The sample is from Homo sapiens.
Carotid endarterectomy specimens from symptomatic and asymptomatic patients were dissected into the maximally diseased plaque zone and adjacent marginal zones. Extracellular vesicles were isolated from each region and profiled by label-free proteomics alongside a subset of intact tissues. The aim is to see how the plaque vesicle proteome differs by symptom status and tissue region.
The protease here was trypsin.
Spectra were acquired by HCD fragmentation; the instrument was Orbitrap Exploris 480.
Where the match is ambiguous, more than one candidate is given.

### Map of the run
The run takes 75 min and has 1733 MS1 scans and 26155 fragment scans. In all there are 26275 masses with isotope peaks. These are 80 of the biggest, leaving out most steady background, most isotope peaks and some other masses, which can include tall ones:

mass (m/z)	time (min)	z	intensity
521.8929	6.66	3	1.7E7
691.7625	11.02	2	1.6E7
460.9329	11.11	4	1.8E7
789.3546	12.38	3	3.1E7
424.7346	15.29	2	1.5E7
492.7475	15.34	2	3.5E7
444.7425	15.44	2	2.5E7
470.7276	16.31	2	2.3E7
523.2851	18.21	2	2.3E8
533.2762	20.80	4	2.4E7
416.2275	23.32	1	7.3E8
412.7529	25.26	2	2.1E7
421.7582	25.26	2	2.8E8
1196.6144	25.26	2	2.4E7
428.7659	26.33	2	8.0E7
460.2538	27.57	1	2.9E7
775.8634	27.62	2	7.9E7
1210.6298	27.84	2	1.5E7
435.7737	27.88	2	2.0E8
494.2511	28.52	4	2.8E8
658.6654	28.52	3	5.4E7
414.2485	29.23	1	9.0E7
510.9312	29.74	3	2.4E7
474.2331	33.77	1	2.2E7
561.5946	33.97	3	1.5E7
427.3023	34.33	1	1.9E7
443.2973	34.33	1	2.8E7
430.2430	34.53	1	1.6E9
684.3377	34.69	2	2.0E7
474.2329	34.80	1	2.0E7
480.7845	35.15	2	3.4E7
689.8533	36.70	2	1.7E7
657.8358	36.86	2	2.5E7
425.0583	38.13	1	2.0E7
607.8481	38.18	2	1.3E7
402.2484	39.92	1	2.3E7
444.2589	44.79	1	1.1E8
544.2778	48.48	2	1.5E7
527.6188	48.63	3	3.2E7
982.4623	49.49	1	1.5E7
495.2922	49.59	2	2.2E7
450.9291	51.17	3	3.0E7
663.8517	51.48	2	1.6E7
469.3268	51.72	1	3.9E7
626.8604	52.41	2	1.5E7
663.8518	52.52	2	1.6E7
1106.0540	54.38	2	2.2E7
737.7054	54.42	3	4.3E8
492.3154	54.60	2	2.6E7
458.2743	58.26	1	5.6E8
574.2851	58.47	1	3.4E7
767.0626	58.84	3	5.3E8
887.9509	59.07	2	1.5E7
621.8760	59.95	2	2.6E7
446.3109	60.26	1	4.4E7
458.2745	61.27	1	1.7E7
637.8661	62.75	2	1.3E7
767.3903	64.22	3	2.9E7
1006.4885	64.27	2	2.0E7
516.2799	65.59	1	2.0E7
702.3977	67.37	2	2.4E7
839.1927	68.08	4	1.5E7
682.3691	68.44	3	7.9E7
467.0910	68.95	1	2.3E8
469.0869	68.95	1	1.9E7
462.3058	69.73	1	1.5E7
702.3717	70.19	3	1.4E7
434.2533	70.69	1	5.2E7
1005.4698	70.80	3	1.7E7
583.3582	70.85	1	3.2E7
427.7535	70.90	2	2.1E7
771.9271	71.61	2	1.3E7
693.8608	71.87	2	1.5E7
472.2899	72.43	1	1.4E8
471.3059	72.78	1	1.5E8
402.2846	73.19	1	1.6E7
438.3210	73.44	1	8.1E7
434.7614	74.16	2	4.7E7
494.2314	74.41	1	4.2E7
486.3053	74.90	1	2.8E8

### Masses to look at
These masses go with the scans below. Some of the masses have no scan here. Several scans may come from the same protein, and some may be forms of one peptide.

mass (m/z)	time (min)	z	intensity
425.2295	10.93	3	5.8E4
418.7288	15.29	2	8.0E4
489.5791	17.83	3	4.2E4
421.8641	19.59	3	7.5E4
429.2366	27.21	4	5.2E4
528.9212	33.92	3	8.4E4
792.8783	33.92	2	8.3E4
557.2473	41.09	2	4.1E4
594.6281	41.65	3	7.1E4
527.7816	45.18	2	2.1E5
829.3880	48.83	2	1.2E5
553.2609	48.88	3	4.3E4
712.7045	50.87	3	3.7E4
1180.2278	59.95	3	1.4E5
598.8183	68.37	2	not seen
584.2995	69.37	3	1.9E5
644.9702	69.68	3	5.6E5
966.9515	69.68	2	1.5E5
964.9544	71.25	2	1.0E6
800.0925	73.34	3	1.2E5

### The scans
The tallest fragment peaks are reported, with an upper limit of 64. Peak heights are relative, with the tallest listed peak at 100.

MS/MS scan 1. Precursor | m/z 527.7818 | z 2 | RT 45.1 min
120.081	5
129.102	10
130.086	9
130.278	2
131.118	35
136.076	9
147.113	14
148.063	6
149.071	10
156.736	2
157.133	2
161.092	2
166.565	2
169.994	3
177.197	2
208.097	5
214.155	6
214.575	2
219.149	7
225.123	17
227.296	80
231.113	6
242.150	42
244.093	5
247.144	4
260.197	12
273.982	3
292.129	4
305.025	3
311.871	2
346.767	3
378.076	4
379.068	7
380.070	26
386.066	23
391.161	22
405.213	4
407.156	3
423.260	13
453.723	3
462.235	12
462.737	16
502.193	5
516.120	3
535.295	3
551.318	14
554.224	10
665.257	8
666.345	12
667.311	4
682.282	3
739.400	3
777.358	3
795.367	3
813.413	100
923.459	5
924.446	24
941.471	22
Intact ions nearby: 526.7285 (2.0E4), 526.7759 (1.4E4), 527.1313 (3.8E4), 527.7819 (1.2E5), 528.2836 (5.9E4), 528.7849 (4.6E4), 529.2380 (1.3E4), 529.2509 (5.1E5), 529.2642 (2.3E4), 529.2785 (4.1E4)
Putative peptide: IQFDQYIK
Confidence: 99%
Source protein: Apolipoprotein B-100 (APOB, P04114)
Fragment assignments: 813.413 -> y6, 242.150 -> b2, 924.446 -> y7-NH3, 391.161 -> internal-QFD, 941.471 -> y7, 225.123 -> b2-NH3, 551.318 -> y4, 147.113 -> y1, 423.260 -> y3, 666.345 -> y5, 260.197 -> y2, 462.235 -> y7-H2O(2+), 129.102 -> y1-H2O, 554.224 -> internal-FDQY, 130.086 -> y1-NH3, 136.076 -> imm(Y), 214.155 -> a2, 120.081 -> imm(F), 923.459 -> y7-H2O, 244.093 -> internal-DQ, 292.129 -> internal-QY, 405.213 -> internal-QYI, 407.156 -> internal-DQY, 795.367 -> b6, 777.358 -> b6-H2O

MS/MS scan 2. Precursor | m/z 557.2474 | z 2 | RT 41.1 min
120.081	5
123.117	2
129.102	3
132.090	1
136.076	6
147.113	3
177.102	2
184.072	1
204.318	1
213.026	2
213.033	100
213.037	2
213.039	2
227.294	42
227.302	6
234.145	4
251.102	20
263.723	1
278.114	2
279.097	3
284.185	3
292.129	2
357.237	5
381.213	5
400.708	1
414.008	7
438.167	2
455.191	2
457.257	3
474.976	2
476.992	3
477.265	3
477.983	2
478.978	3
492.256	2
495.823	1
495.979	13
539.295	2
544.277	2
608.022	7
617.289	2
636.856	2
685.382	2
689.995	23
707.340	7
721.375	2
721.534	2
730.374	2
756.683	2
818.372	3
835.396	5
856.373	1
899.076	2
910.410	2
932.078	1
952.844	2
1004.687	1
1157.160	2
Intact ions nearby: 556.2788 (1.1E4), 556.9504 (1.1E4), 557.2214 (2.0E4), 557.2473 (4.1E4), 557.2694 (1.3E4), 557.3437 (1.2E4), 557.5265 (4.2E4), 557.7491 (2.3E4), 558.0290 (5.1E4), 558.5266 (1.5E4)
Putative peptide: DYQYYFSK
Confidence: 99%
Source protein: Macrophage mannose receptor 1 (MRC1, P22897)
Fragment assignments: 251.102 -> a2, 707.340 -> y5, 136.076 -> imm(Y), 120.081 -> imm(F), 381.213 -> y3, 835.396 -> y6, 234.145 -> y2, 129.102 -> y1-H2O, 147.113 -> y1, 818.372 -> y6-NH3, 279.097 -> b2, 544.277 -> y4

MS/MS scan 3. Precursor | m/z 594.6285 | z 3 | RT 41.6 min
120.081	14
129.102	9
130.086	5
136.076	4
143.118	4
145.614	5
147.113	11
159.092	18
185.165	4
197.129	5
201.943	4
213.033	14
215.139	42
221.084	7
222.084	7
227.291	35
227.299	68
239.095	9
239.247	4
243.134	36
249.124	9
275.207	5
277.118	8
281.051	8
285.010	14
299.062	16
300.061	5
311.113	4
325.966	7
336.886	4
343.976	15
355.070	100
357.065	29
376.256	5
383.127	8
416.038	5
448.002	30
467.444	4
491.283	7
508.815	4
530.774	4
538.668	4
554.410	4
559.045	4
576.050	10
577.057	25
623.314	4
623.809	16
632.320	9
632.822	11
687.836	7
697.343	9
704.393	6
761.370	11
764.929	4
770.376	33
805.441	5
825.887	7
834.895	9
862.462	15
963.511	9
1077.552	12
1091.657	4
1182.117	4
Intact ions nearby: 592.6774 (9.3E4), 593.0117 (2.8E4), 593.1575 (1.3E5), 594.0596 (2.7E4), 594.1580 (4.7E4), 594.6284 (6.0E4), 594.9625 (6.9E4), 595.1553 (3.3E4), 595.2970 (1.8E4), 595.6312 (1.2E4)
Putative peptide: IEFEWNTGTNVDTKK
Confidence: 99%
Source protein: Apolipoprotein B-100 (APOB, P04114)
Fragment assignments: 215.139 -> a2, 243.134 -> b2, 770.376 -> y13(2+), 159.092 -> imm(W), 623.809 -> y11-NH3(2+), 862.462 -> y8, 120.081 -> imm(F), 1077.552 -> y10, 147.113 -> y1, 761.370 -> y13-H2O(2+), 632.822 -> y11(2+) M+1, 632.320 -> y11(2+), 129.102 -> y1-H2O, 963.511 -> y9, 834.895 -> y14(2+), 491.283 -> y4, 687.836 -> y12-H2O(2+), 825.887 -> y14-H2O(2+), 704.393 -> y6, 275.207 -> y2, 376.256 -> y3, 805.441 -> y7, 130.086 -> y1-NH3, 623.314 -> y11-H2O(2+)

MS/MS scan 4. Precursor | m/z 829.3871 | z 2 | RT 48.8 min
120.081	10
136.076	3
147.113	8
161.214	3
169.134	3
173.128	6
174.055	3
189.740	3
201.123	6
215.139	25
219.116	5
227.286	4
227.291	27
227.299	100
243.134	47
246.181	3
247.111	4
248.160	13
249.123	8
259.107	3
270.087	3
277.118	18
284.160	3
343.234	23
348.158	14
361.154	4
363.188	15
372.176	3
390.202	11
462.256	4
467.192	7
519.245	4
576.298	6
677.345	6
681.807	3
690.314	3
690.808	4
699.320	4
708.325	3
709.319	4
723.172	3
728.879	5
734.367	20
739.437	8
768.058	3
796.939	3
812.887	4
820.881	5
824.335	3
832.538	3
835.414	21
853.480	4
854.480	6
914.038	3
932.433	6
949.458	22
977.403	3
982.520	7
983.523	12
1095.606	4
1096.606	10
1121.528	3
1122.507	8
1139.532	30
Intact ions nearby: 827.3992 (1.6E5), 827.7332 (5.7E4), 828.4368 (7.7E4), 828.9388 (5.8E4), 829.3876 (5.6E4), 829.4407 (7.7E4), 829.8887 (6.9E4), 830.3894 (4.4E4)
Relative to scan 3, the neutral mass is about 124.10 Da lighter. Recurring here: scan 3's b2 and y1. Shifted by that mass, divided by the ion's charge: that scan's y13(2+) to 708.325 (y12(2+) here).
Putative peptide: IEFEW[Trp->Kynurenin]NTGTNVDTK
Confidence: 90%
Source protein: Apolipoprotein B-100 (APOB, P04114)
Fragment assignments: 243.134 -> b2, 1139.532 -> y10, 215.139 -> a2, 949.458 -> y9, 835.414 -> y8, 734.367 -> y7, 277.118 -> internal-EF, 363.188 -> y3, 248.160 -> y2, 390.202 -> b3, 120.081 -> imm(F), 249.123 -> internal-EF-CO, 1122.507 -> y10-NH3, 147.113 -> y1, 467.192 -> internal-FEW[Trp->Kynurenin], 576.298 -> y5, 677.345 -> y6, 932.433 -> y9-NH3, 820.881 -> p-NH3(2+), 699.320 -> y12-H2O(2+), 709.319 -> b5, 519.245 -> b4, 462.256 -> y4, 1121.528 -> y10-H2O, 259.107 -> internal-EF-H2O, 708.325 -> y12(2+)

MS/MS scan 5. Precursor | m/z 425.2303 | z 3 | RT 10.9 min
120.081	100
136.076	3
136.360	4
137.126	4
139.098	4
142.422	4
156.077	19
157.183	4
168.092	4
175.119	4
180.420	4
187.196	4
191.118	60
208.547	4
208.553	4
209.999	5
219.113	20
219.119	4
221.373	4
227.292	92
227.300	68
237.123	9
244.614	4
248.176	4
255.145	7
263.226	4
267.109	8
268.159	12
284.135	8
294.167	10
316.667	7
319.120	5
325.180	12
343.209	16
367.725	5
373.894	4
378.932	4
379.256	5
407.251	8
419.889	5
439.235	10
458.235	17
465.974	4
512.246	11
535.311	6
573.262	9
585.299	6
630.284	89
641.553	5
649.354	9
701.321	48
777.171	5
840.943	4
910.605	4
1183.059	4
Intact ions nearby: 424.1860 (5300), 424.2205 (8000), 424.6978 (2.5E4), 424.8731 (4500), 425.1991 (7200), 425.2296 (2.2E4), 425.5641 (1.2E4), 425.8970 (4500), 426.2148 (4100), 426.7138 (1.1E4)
Putative peptide: RHIQNIDIQH
Confidence: 99%
Source protein: Apolipoprotein B-100 (APOB, P04114)
Fragment assignments: 156.077 -> y1, 325.180 -> b5(2+), 268.159 -> b4(2+), 512.246 -> y4, 294.167 -> b2, 439.235 -> b7(2+), 649.354 -> b5, 407.251 -> b3, 267.109 -> y2-NH3, 284.135 -> y2, 316.667 -> b5-NH3(2+), 535.311 -> b4, 379.256 -> a3

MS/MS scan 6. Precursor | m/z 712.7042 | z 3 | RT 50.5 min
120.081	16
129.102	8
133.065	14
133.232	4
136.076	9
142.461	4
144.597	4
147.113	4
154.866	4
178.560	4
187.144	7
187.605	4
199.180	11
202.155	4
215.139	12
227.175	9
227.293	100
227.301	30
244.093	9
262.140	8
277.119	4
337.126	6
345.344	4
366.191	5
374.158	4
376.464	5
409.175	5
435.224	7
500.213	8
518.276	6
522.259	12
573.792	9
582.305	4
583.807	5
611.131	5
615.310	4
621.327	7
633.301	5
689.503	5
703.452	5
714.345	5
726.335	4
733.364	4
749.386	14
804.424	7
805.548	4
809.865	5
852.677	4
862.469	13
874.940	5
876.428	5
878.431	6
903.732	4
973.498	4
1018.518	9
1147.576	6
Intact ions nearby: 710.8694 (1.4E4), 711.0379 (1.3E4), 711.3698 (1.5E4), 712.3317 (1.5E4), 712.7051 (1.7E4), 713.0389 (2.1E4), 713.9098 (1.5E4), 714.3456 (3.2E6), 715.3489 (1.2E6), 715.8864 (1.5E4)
Putative peptide: LIERYEVDQQIQVLM[Oxidation]DK
Confidence: 99%
Source protein: Apolipoprotein B-100 (APOB, P04114)
Fragment assignments: 749.386 -> y6, 862.469 -> y7, 522.259 -> y4, 199.180 -> a2, 136.076 -> imm(Y), 227.175 -> b2, 1018.518 -> b8, 573.792 -> b9(2+), 129.102 -> y1-H2O, 262.140 -> y2, 621.327 -> y5, 804.424 -> b6, 366.191 -> y6-H2O(2+), 409.175 -> y3, 147.113 -> y1, 973.498 -> y8-NH3

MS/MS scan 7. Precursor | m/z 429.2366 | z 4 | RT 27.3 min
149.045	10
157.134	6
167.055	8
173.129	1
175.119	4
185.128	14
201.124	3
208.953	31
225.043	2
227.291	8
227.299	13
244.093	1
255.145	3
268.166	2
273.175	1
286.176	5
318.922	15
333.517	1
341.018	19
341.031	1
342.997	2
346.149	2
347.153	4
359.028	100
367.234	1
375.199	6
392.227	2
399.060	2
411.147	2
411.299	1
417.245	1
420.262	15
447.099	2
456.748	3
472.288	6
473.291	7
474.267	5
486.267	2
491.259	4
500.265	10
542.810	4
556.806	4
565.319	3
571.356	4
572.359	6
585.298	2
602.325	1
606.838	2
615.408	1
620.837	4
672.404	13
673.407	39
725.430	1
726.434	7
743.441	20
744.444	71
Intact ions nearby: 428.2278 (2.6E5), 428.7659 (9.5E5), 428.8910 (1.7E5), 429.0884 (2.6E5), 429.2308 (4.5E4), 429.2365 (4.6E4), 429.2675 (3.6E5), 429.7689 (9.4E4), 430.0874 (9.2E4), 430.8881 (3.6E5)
Putative peptide: LRRELDESLQVAER
Confidence: 90%
Source protein: Clusterin (CLU, P10909)
Fragment assignments: 500.265 -> b8(2+), 375.199 -> y3, 474.267 -> y4, 556.806 -> b9(2+), 491.259 -> b8-H2O(2+), 175.119 -> y1, 620.837 -> b10(2+), 456.748 -> b7(2+), 585.298 -> y5-NH3, 392.227 -> b6(2+), 602.325 -> y5

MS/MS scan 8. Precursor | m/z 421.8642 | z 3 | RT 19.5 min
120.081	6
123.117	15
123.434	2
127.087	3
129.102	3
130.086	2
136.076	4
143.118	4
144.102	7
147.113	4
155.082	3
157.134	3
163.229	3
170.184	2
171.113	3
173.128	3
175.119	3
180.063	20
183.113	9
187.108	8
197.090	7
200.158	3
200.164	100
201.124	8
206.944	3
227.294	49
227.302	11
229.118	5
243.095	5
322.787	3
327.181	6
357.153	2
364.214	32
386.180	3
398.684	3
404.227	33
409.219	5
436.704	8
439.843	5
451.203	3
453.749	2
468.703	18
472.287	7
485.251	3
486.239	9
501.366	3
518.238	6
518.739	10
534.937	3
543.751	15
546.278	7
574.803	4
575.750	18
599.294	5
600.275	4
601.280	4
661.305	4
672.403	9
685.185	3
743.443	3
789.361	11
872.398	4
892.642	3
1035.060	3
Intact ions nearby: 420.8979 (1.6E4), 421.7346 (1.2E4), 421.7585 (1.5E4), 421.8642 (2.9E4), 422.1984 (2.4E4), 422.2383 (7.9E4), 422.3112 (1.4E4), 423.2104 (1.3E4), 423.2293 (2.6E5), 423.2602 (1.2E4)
Putative peptide: LDVM[Oxidation]QDHFSR
Confidence: 99%
Source protein: Clusterin (CLU, P10909)
Fragment assignments: 468.703 -> y7(2+), 575.750 -> y9(2+), 543.751 -> y9-CH4SO(2+), 789.361 -> y6, 486.239 -> y8-CH4SO(2+), 436.704 -> y7-CH4SO(2+), 201.124 -> a2, 546.278 -> y4, 518.238 -> y8(2+), 120.081 -> imm(F), 409.219 -> y3, 229.118 -> b2, 661.305 -> y5, 872.398 -> y7-CH4SO, 175.119 -> y1, 386.180 -> y6-H2O(2+)

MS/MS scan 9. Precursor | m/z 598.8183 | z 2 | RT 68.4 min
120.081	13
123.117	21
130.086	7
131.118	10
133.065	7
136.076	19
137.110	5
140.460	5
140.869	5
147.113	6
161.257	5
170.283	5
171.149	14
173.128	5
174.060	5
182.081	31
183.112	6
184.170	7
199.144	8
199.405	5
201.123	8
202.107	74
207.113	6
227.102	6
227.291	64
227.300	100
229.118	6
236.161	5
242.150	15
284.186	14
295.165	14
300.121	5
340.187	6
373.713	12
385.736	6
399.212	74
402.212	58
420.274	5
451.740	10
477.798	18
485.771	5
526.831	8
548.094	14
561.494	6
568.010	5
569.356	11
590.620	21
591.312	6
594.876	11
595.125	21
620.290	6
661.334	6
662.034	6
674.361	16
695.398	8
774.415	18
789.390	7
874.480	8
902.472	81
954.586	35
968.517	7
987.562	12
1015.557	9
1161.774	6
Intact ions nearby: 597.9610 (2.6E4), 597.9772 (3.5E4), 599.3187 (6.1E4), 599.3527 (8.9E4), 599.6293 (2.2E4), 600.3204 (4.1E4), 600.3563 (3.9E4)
Putative peptide: LDFREIQIY
Confidence: 98%
Source protein: Apolipoprotein B-100 (APOB, P04114)
Fragment assignments: 902.472 -> b7, 182.081 -> y1, 136.076 -> imm(Y), 774.415 -> b6, 295.165 -> y2, 120.081 -> imm(F), 987.562 -> a8, 451.740 -> b7(2+), 1015.557 -> b8, 201.123 -> a2, 874.480 -> a7, 968.517 -> y7, 661.334 -> b5, 229.118 -> b2

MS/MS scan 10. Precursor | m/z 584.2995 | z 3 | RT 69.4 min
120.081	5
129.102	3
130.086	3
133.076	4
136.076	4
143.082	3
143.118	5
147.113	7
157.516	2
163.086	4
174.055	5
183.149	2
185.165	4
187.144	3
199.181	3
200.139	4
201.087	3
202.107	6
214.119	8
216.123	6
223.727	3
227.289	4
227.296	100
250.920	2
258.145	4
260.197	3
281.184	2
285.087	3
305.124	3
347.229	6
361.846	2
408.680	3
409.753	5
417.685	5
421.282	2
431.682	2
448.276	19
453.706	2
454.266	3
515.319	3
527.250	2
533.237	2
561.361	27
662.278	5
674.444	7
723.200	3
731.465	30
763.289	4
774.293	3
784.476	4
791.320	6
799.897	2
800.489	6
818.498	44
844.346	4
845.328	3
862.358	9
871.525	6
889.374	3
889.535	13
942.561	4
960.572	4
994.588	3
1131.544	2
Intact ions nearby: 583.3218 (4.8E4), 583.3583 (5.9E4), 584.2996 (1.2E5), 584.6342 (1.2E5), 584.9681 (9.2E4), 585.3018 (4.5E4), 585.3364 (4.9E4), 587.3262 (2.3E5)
Putative peptide: VNW[Trp->Kynurenin]EEEAASGLLTSLK
Confidence: 85%
Source protein: Apolipoprotein B-100 (APOB, P04114)
Fragment assignments: 818.498 -> y8, 731.465 -> y7, 561.361 -> y5, 448.276 -> y4, 889.535 -> y9, 862.358 -> b7, 214.119 -> b2, 147.113 -> y1, 674.444 -> y6, 791.320 -> b6, 871.525 -> y9-H2O, 347.229 -> y3, 800.489 -> y8-H2O, 409.753 -> y8(2+), 662.278 -> b5, 960.572 -> y10, 844.346 -> b7-H2O, 258.145 -> internal-SGL, 942.561 -> y10-H2O, 845.328 -> b7-NH3, 130.086 -> y1-NH3, 129.102 -> y1-H2O, 201.087 -> internal-EA, 305.124 -> internal-NW[Trp->Kynurenin], 260.197 -> y2, 143.082 -> internal-AA, 774.293 -> b6-NH3, 281.184 -> y5(2+), 533.237 -> b4

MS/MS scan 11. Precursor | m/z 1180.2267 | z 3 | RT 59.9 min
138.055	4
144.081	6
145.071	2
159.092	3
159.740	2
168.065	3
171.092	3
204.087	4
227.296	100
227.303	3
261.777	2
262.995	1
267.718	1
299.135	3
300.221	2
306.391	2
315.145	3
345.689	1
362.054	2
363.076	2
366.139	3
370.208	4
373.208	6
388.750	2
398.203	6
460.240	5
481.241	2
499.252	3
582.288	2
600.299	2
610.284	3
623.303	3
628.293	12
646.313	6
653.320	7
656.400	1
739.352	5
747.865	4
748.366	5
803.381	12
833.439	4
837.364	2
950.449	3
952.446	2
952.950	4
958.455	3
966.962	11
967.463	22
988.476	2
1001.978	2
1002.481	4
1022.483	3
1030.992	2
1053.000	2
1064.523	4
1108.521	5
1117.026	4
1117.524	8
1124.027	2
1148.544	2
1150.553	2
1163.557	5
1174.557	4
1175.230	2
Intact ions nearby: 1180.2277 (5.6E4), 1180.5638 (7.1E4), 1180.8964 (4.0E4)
Putative peptide: not identified

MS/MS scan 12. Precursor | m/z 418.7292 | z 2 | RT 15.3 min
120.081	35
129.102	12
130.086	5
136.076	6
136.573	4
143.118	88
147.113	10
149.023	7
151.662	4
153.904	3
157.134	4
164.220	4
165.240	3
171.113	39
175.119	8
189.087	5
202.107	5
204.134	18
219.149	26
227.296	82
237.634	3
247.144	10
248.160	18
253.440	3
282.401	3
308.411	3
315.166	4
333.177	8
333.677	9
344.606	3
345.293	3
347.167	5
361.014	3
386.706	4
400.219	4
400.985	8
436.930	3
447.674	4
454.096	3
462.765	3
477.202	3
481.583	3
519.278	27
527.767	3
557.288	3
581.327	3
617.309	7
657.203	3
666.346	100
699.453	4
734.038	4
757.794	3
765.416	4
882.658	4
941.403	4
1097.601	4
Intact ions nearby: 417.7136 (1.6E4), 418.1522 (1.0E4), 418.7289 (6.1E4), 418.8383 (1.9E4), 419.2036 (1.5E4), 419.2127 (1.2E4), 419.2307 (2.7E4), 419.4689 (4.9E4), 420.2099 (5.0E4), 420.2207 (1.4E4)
Putative peptide: AVFVSEGK
Confidence: 99%
Source protein: Coronin-1A (CORO1A, P31146)
Fragment assignments: 666.346 -> y6, 143.118 -> a2, 171.113 -> b2, 120.081 -> imm(F), 519.278 -> y5, 219.149 -> internal-VF-CO, 204.134 -> y2, 129.102 -> y1-H2O, 247.144 -> internal-VF, 147.113 -> y1, 333.677 -> y6(2+), 333.177 -> y3, 130.086 -> y1-NH3, 765.416 -> y7, 315.166 -> y3-H2O

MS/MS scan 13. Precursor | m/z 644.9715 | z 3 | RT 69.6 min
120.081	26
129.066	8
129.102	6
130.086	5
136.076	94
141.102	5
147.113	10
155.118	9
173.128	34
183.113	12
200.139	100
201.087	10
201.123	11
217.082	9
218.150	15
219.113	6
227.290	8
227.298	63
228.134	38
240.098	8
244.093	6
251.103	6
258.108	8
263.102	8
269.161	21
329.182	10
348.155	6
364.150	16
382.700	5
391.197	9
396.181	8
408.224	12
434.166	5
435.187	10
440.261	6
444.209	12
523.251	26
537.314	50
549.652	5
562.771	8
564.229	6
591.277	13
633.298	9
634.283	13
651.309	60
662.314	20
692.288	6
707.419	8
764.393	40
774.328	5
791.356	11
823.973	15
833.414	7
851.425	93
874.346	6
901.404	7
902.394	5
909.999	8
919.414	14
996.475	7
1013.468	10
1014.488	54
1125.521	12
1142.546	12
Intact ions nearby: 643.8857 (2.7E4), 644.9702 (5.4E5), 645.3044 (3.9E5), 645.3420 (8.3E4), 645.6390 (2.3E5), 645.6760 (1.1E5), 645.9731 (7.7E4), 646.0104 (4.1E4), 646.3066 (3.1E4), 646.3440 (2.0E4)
Putative peptide: NLTDFAEQYSIQDW[Trp->Kynurenin]AK
Confidence: 90%
Source protein: Apolipoprotein B-100 (APOB, P04114)
Fragment assignments: 200.139 -> a2, 136.076 -> imm(Y), 851.425 -> y7, 651.309 -> y5, 1014.488 -> y8, 764.393 -> y6, 228.134 -> b2, 523.251 -> y4, 120.081 -> imm(F), 662.314 -> b6, 364.150 -> internal-TDF, 218.150 -> y2, 919.414 -> b8, 591.277 -> b5, 634.283 -> y5-NH3, 408.224 -> y3, 444.209 -> b4, 1125.521 -> y9-NH3, 1142.546 -> y9, 791.356 -> b7, 201.123 -> y2-NH3, 147.113 -> y1, 435.187 -> internal-TDFA, 329.182 -> b3, 201.087 -> internal-AE, 391.197 -> y3-NH3, 633.298 -> y5-H2O, 217.082 -> internal-TD, 562.771 -> y9-H2O(2+), 240.098 -> internal-EQ-H2O, 263.102 -> internal-DF, 258.108 -> internal-EQ, 901.404 -> b8-H2O, 996.475 -> y8-H2O, 833.414 -> y7-H2O, 219.113 -> internal-FA, 244.093 -> internal-QD, 129.102 -> y1-H2O, 348.155 -> internal-FAE, 251.103 -> internal-YS, 902.394 -> b8-NH3, 774.328 -> b7-NH3, 434.166 -> internal-QDW[Trp->Kynurenin], 382.700 -> y6(2+), 130.086 -> y1-NH3

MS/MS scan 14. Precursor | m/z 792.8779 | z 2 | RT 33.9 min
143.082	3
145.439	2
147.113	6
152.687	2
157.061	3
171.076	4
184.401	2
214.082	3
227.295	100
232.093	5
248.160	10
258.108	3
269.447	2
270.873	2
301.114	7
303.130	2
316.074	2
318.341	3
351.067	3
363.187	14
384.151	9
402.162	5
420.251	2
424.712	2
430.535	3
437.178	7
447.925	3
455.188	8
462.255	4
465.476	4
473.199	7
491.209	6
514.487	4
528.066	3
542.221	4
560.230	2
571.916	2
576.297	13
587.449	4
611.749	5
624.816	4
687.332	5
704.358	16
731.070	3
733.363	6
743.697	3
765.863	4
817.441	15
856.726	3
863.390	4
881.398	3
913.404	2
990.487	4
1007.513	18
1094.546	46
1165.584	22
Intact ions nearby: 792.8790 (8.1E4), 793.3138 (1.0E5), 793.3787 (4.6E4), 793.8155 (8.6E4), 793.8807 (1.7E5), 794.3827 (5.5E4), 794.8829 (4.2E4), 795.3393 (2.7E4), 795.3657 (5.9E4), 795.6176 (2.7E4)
Putative peptide: SGSSTASW[Trp->Kynurenin]IQNVDTK
Confidence: 90%
Source protein: Apolipoprotein B-100 (APOB, P04114)
Fragment assignments: 1094.546 -> y9, 1165.584 -> y10, 1007.513 -> y8, 704.358 -> y6, 817.441 -> y7, 363.187 -> y3, 576.297 -> y5, 248.160 -> y2, 301.114 -> b4-H2O, 473.199 -> b6-H2O, 147.113 -> y1, 491.209 -> b6, 687.332 -> y6-NH3, 232.093 -> b3, 402.162 -> b5-H2O, 462.255 -> y4, 863.390 -> b9-H2O, 624.816 -> y11-H2O(2+), 990.487 -> y8-NH3, 881.398 -> b9, 214.082 -> b3-H2O, 560.230 -> b7-H2O

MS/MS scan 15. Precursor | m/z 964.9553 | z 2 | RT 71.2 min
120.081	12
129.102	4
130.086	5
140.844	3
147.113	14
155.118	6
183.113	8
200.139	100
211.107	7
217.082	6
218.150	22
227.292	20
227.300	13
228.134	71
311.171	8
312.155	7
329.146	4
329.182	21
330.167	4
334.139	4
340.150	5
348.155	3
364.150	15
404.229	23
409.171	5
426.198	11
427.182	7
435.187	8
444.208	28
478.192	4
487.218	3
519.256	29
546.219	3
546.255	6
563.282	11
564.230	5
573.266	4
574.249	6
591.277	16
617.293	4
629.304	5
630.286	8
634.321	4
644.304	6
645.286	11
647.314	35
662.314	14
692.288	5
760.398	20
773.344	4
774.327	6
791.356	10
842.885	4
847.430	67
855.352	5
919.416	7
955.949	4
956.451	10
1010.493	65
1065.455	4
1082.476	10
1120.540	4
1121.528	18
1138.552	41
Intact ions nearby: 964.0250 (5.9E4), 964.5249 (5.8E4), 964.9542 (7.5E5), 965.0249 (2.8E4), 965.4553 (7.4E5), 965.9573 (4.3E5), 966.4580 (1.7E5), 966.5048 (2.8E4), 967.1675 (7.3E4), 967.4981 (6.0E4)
Compared with scan 13, the neutral mass is about 4.00 Da lighter. Recurring here: scan 13's b3, b4, b5, b6, b7, b8, y1 and y2. Moved by the same mass: that scan's y3 to 404.229, y4 to 519.256, y5 to 647.314, y6 to 760.398, y7 to 847.430.
Putative peptide: NLTDFAEQYSIQDWAK
Confidence: 99%
Source protein: Apolipoprotein B-100 (APOB, P04114)
Fragment assignments: 200.139 -> a2, 228.134 -> b2, 847.430 -> y7, 1010.493 -> y8, 1138.552 -> y9, 647.314 -> y5, 519.256 -> y4, 444.208 -> b4, 404.229 -> y3, 218.150 -> y2, 329.182 -> b3, 760.398 -> y6, 1121.528 -> y9-NH3, 591.277 -> b5, 364.150 -> internal-TDF, 662.314 -> b6, 147.113 -> y1, 120.081 -> imm(F), 426.198 -> b4-H2O, 645.286 -> b6-NH3, 563.282 -> a5, 791.356 -> b7, 1082.476 -> b9, 311.171 -> b3-H2O, 630.286 -> y5-NH3, 435.187 -> internal-TDFA, 919.416 -> b8, 427.182 -> b4-NH3, 211.107 -> b2-NH3, 312.155 -> b3-NH3, 574.249 -> b5-NH3, 217.082 -> internal-TD, 774.327 -> b7-NH3, 644.304 -> b6-H2O, 629.304 -> y5-H2O, 130.086 -> y1-NH3, 129.102 -> y1-H2O, 329.146 -> internal-AEQ, 334.139 -> internal-DFA, 573.266 -> b5-H2O, 1065.455 -> b9-NH3, 955.949 -> p-H2O(2+), 330.167 -> internal-LTD, 773.344 -> b7-H2O, 634.321 -> a6, 1120.540 -> y9-H2O, 842.885 -> y14-NH3(2+), 348.155 -> internal-FAE

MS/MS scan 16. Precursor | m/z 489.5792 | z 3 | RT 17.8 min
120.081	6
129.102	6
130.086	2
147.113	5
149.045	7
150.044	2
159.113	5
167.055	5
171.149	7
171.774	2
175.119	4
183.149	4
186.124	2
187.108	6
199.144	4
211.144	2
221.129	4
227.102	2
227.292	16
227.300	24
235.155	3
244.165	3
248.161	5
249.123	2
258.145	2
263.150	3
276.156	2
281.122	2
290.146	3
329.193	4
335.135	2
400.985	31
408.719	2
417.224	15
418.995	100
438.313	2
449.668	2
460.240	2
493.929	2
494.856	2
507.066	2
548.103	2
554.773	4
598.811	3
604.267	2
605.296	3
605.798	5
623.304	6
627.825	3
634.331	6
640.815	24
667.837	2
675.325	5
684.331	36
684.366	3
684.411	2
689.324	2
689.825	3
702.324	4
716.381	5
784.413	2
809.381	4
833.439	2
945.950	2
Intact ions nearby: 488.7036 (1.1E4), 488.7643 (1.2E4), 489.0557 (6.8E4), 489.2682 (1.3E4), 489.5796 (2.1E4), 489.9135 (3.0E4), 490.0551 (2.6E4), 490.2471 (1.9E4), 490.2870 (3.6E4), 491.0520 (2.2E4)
Putative peptide: VSATYELQREDR
Confidence: 99%
Source protein: Apolipoprotein B-100 (APOB, P04114)
Fragment assignments: 684.331 -> y11(2+), 640.815 -> y10(2+), 187.108 -> b2, 159.113 -> a2, 605.798 -> y9(2+) M+1, 675.325 -> y11-H2O(2+), 175.119 -> y1, 554.773 -> y8(2+), 605.296 -> y9(2+), 290.146 -> y2, 258.145 -> b3, 408.719 -> y6(2+)

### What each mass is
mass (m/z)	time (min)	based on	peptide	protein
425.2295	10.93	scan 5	RHIQNIDIQH	APOB
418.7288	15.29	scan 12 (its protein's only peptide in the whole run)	AVFVSEGK	CORO1A (rests on one peptide)
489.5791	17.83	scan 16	VSATYELQREDR	APOB
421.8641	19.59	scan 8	LDVM[Oxidation]QDHFSR	CLU
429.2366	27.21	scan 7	LRRELDESLQVAER	CLU
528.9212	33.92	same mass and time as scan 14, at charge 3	SGSSTASW[Trp->Kynurenin]IQNVDTK	APOB
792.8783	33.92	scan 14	SGSSTASW[Trp->Kynurenin]IQNVDTK	APOB
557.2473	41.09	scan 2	DYQYYFSK	MRC1
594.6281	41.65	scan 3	IEFEWNTGTNVDTKK	APOB
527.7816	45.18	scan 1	IQFDQYIK	APOB
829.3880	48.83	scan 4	IEFEW[Trp->Kynurenin]NTGTNVDTK	APOB
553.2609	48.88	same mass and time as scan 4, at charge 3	IEFEW[Trp->Kynurenin]NTGTNVDTK	APOB
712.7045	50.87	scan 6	LIERYEVDQQIQVLM[Oxidation]DK	APOB
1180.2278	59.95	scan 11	unlabelled	-
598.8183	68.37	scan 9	LDFREIQIY	APOB
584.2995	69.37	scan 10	VNW[Trp->Kynurenin]EEEAASGLLTSLK	APOB
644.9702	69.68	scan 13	NLTDFAEQYSIQDW[Trp->Kynurenin]AK	APOB
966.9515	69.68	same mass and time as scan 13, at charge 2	NLTDFAEQYSIQDW[Trp->Kynurenin]AK	APOB
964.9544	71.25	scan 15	NLTDFAEQYSIQDWAK	APOB
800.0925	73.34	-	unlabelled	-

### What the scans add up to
- Scans 1, 3, 4, 5, 6, 9, 10, 13, 14, 15 and 16: 10 peptides of Apolipoprotein B-100 (APOB, P04114). These scans cover residues 1016-1027, 1174-1188, 2179-2186, 2241-2255, 2271-2280, 2344-2360, 2560-2575, 3763-3771 and 4056-4071 of its 4563 residues.
- Scans 7 and 8: 2 peptides of Clusterin (CLU, P10909). These scans cover residues 173-182 and 323-336 of its 449 residues.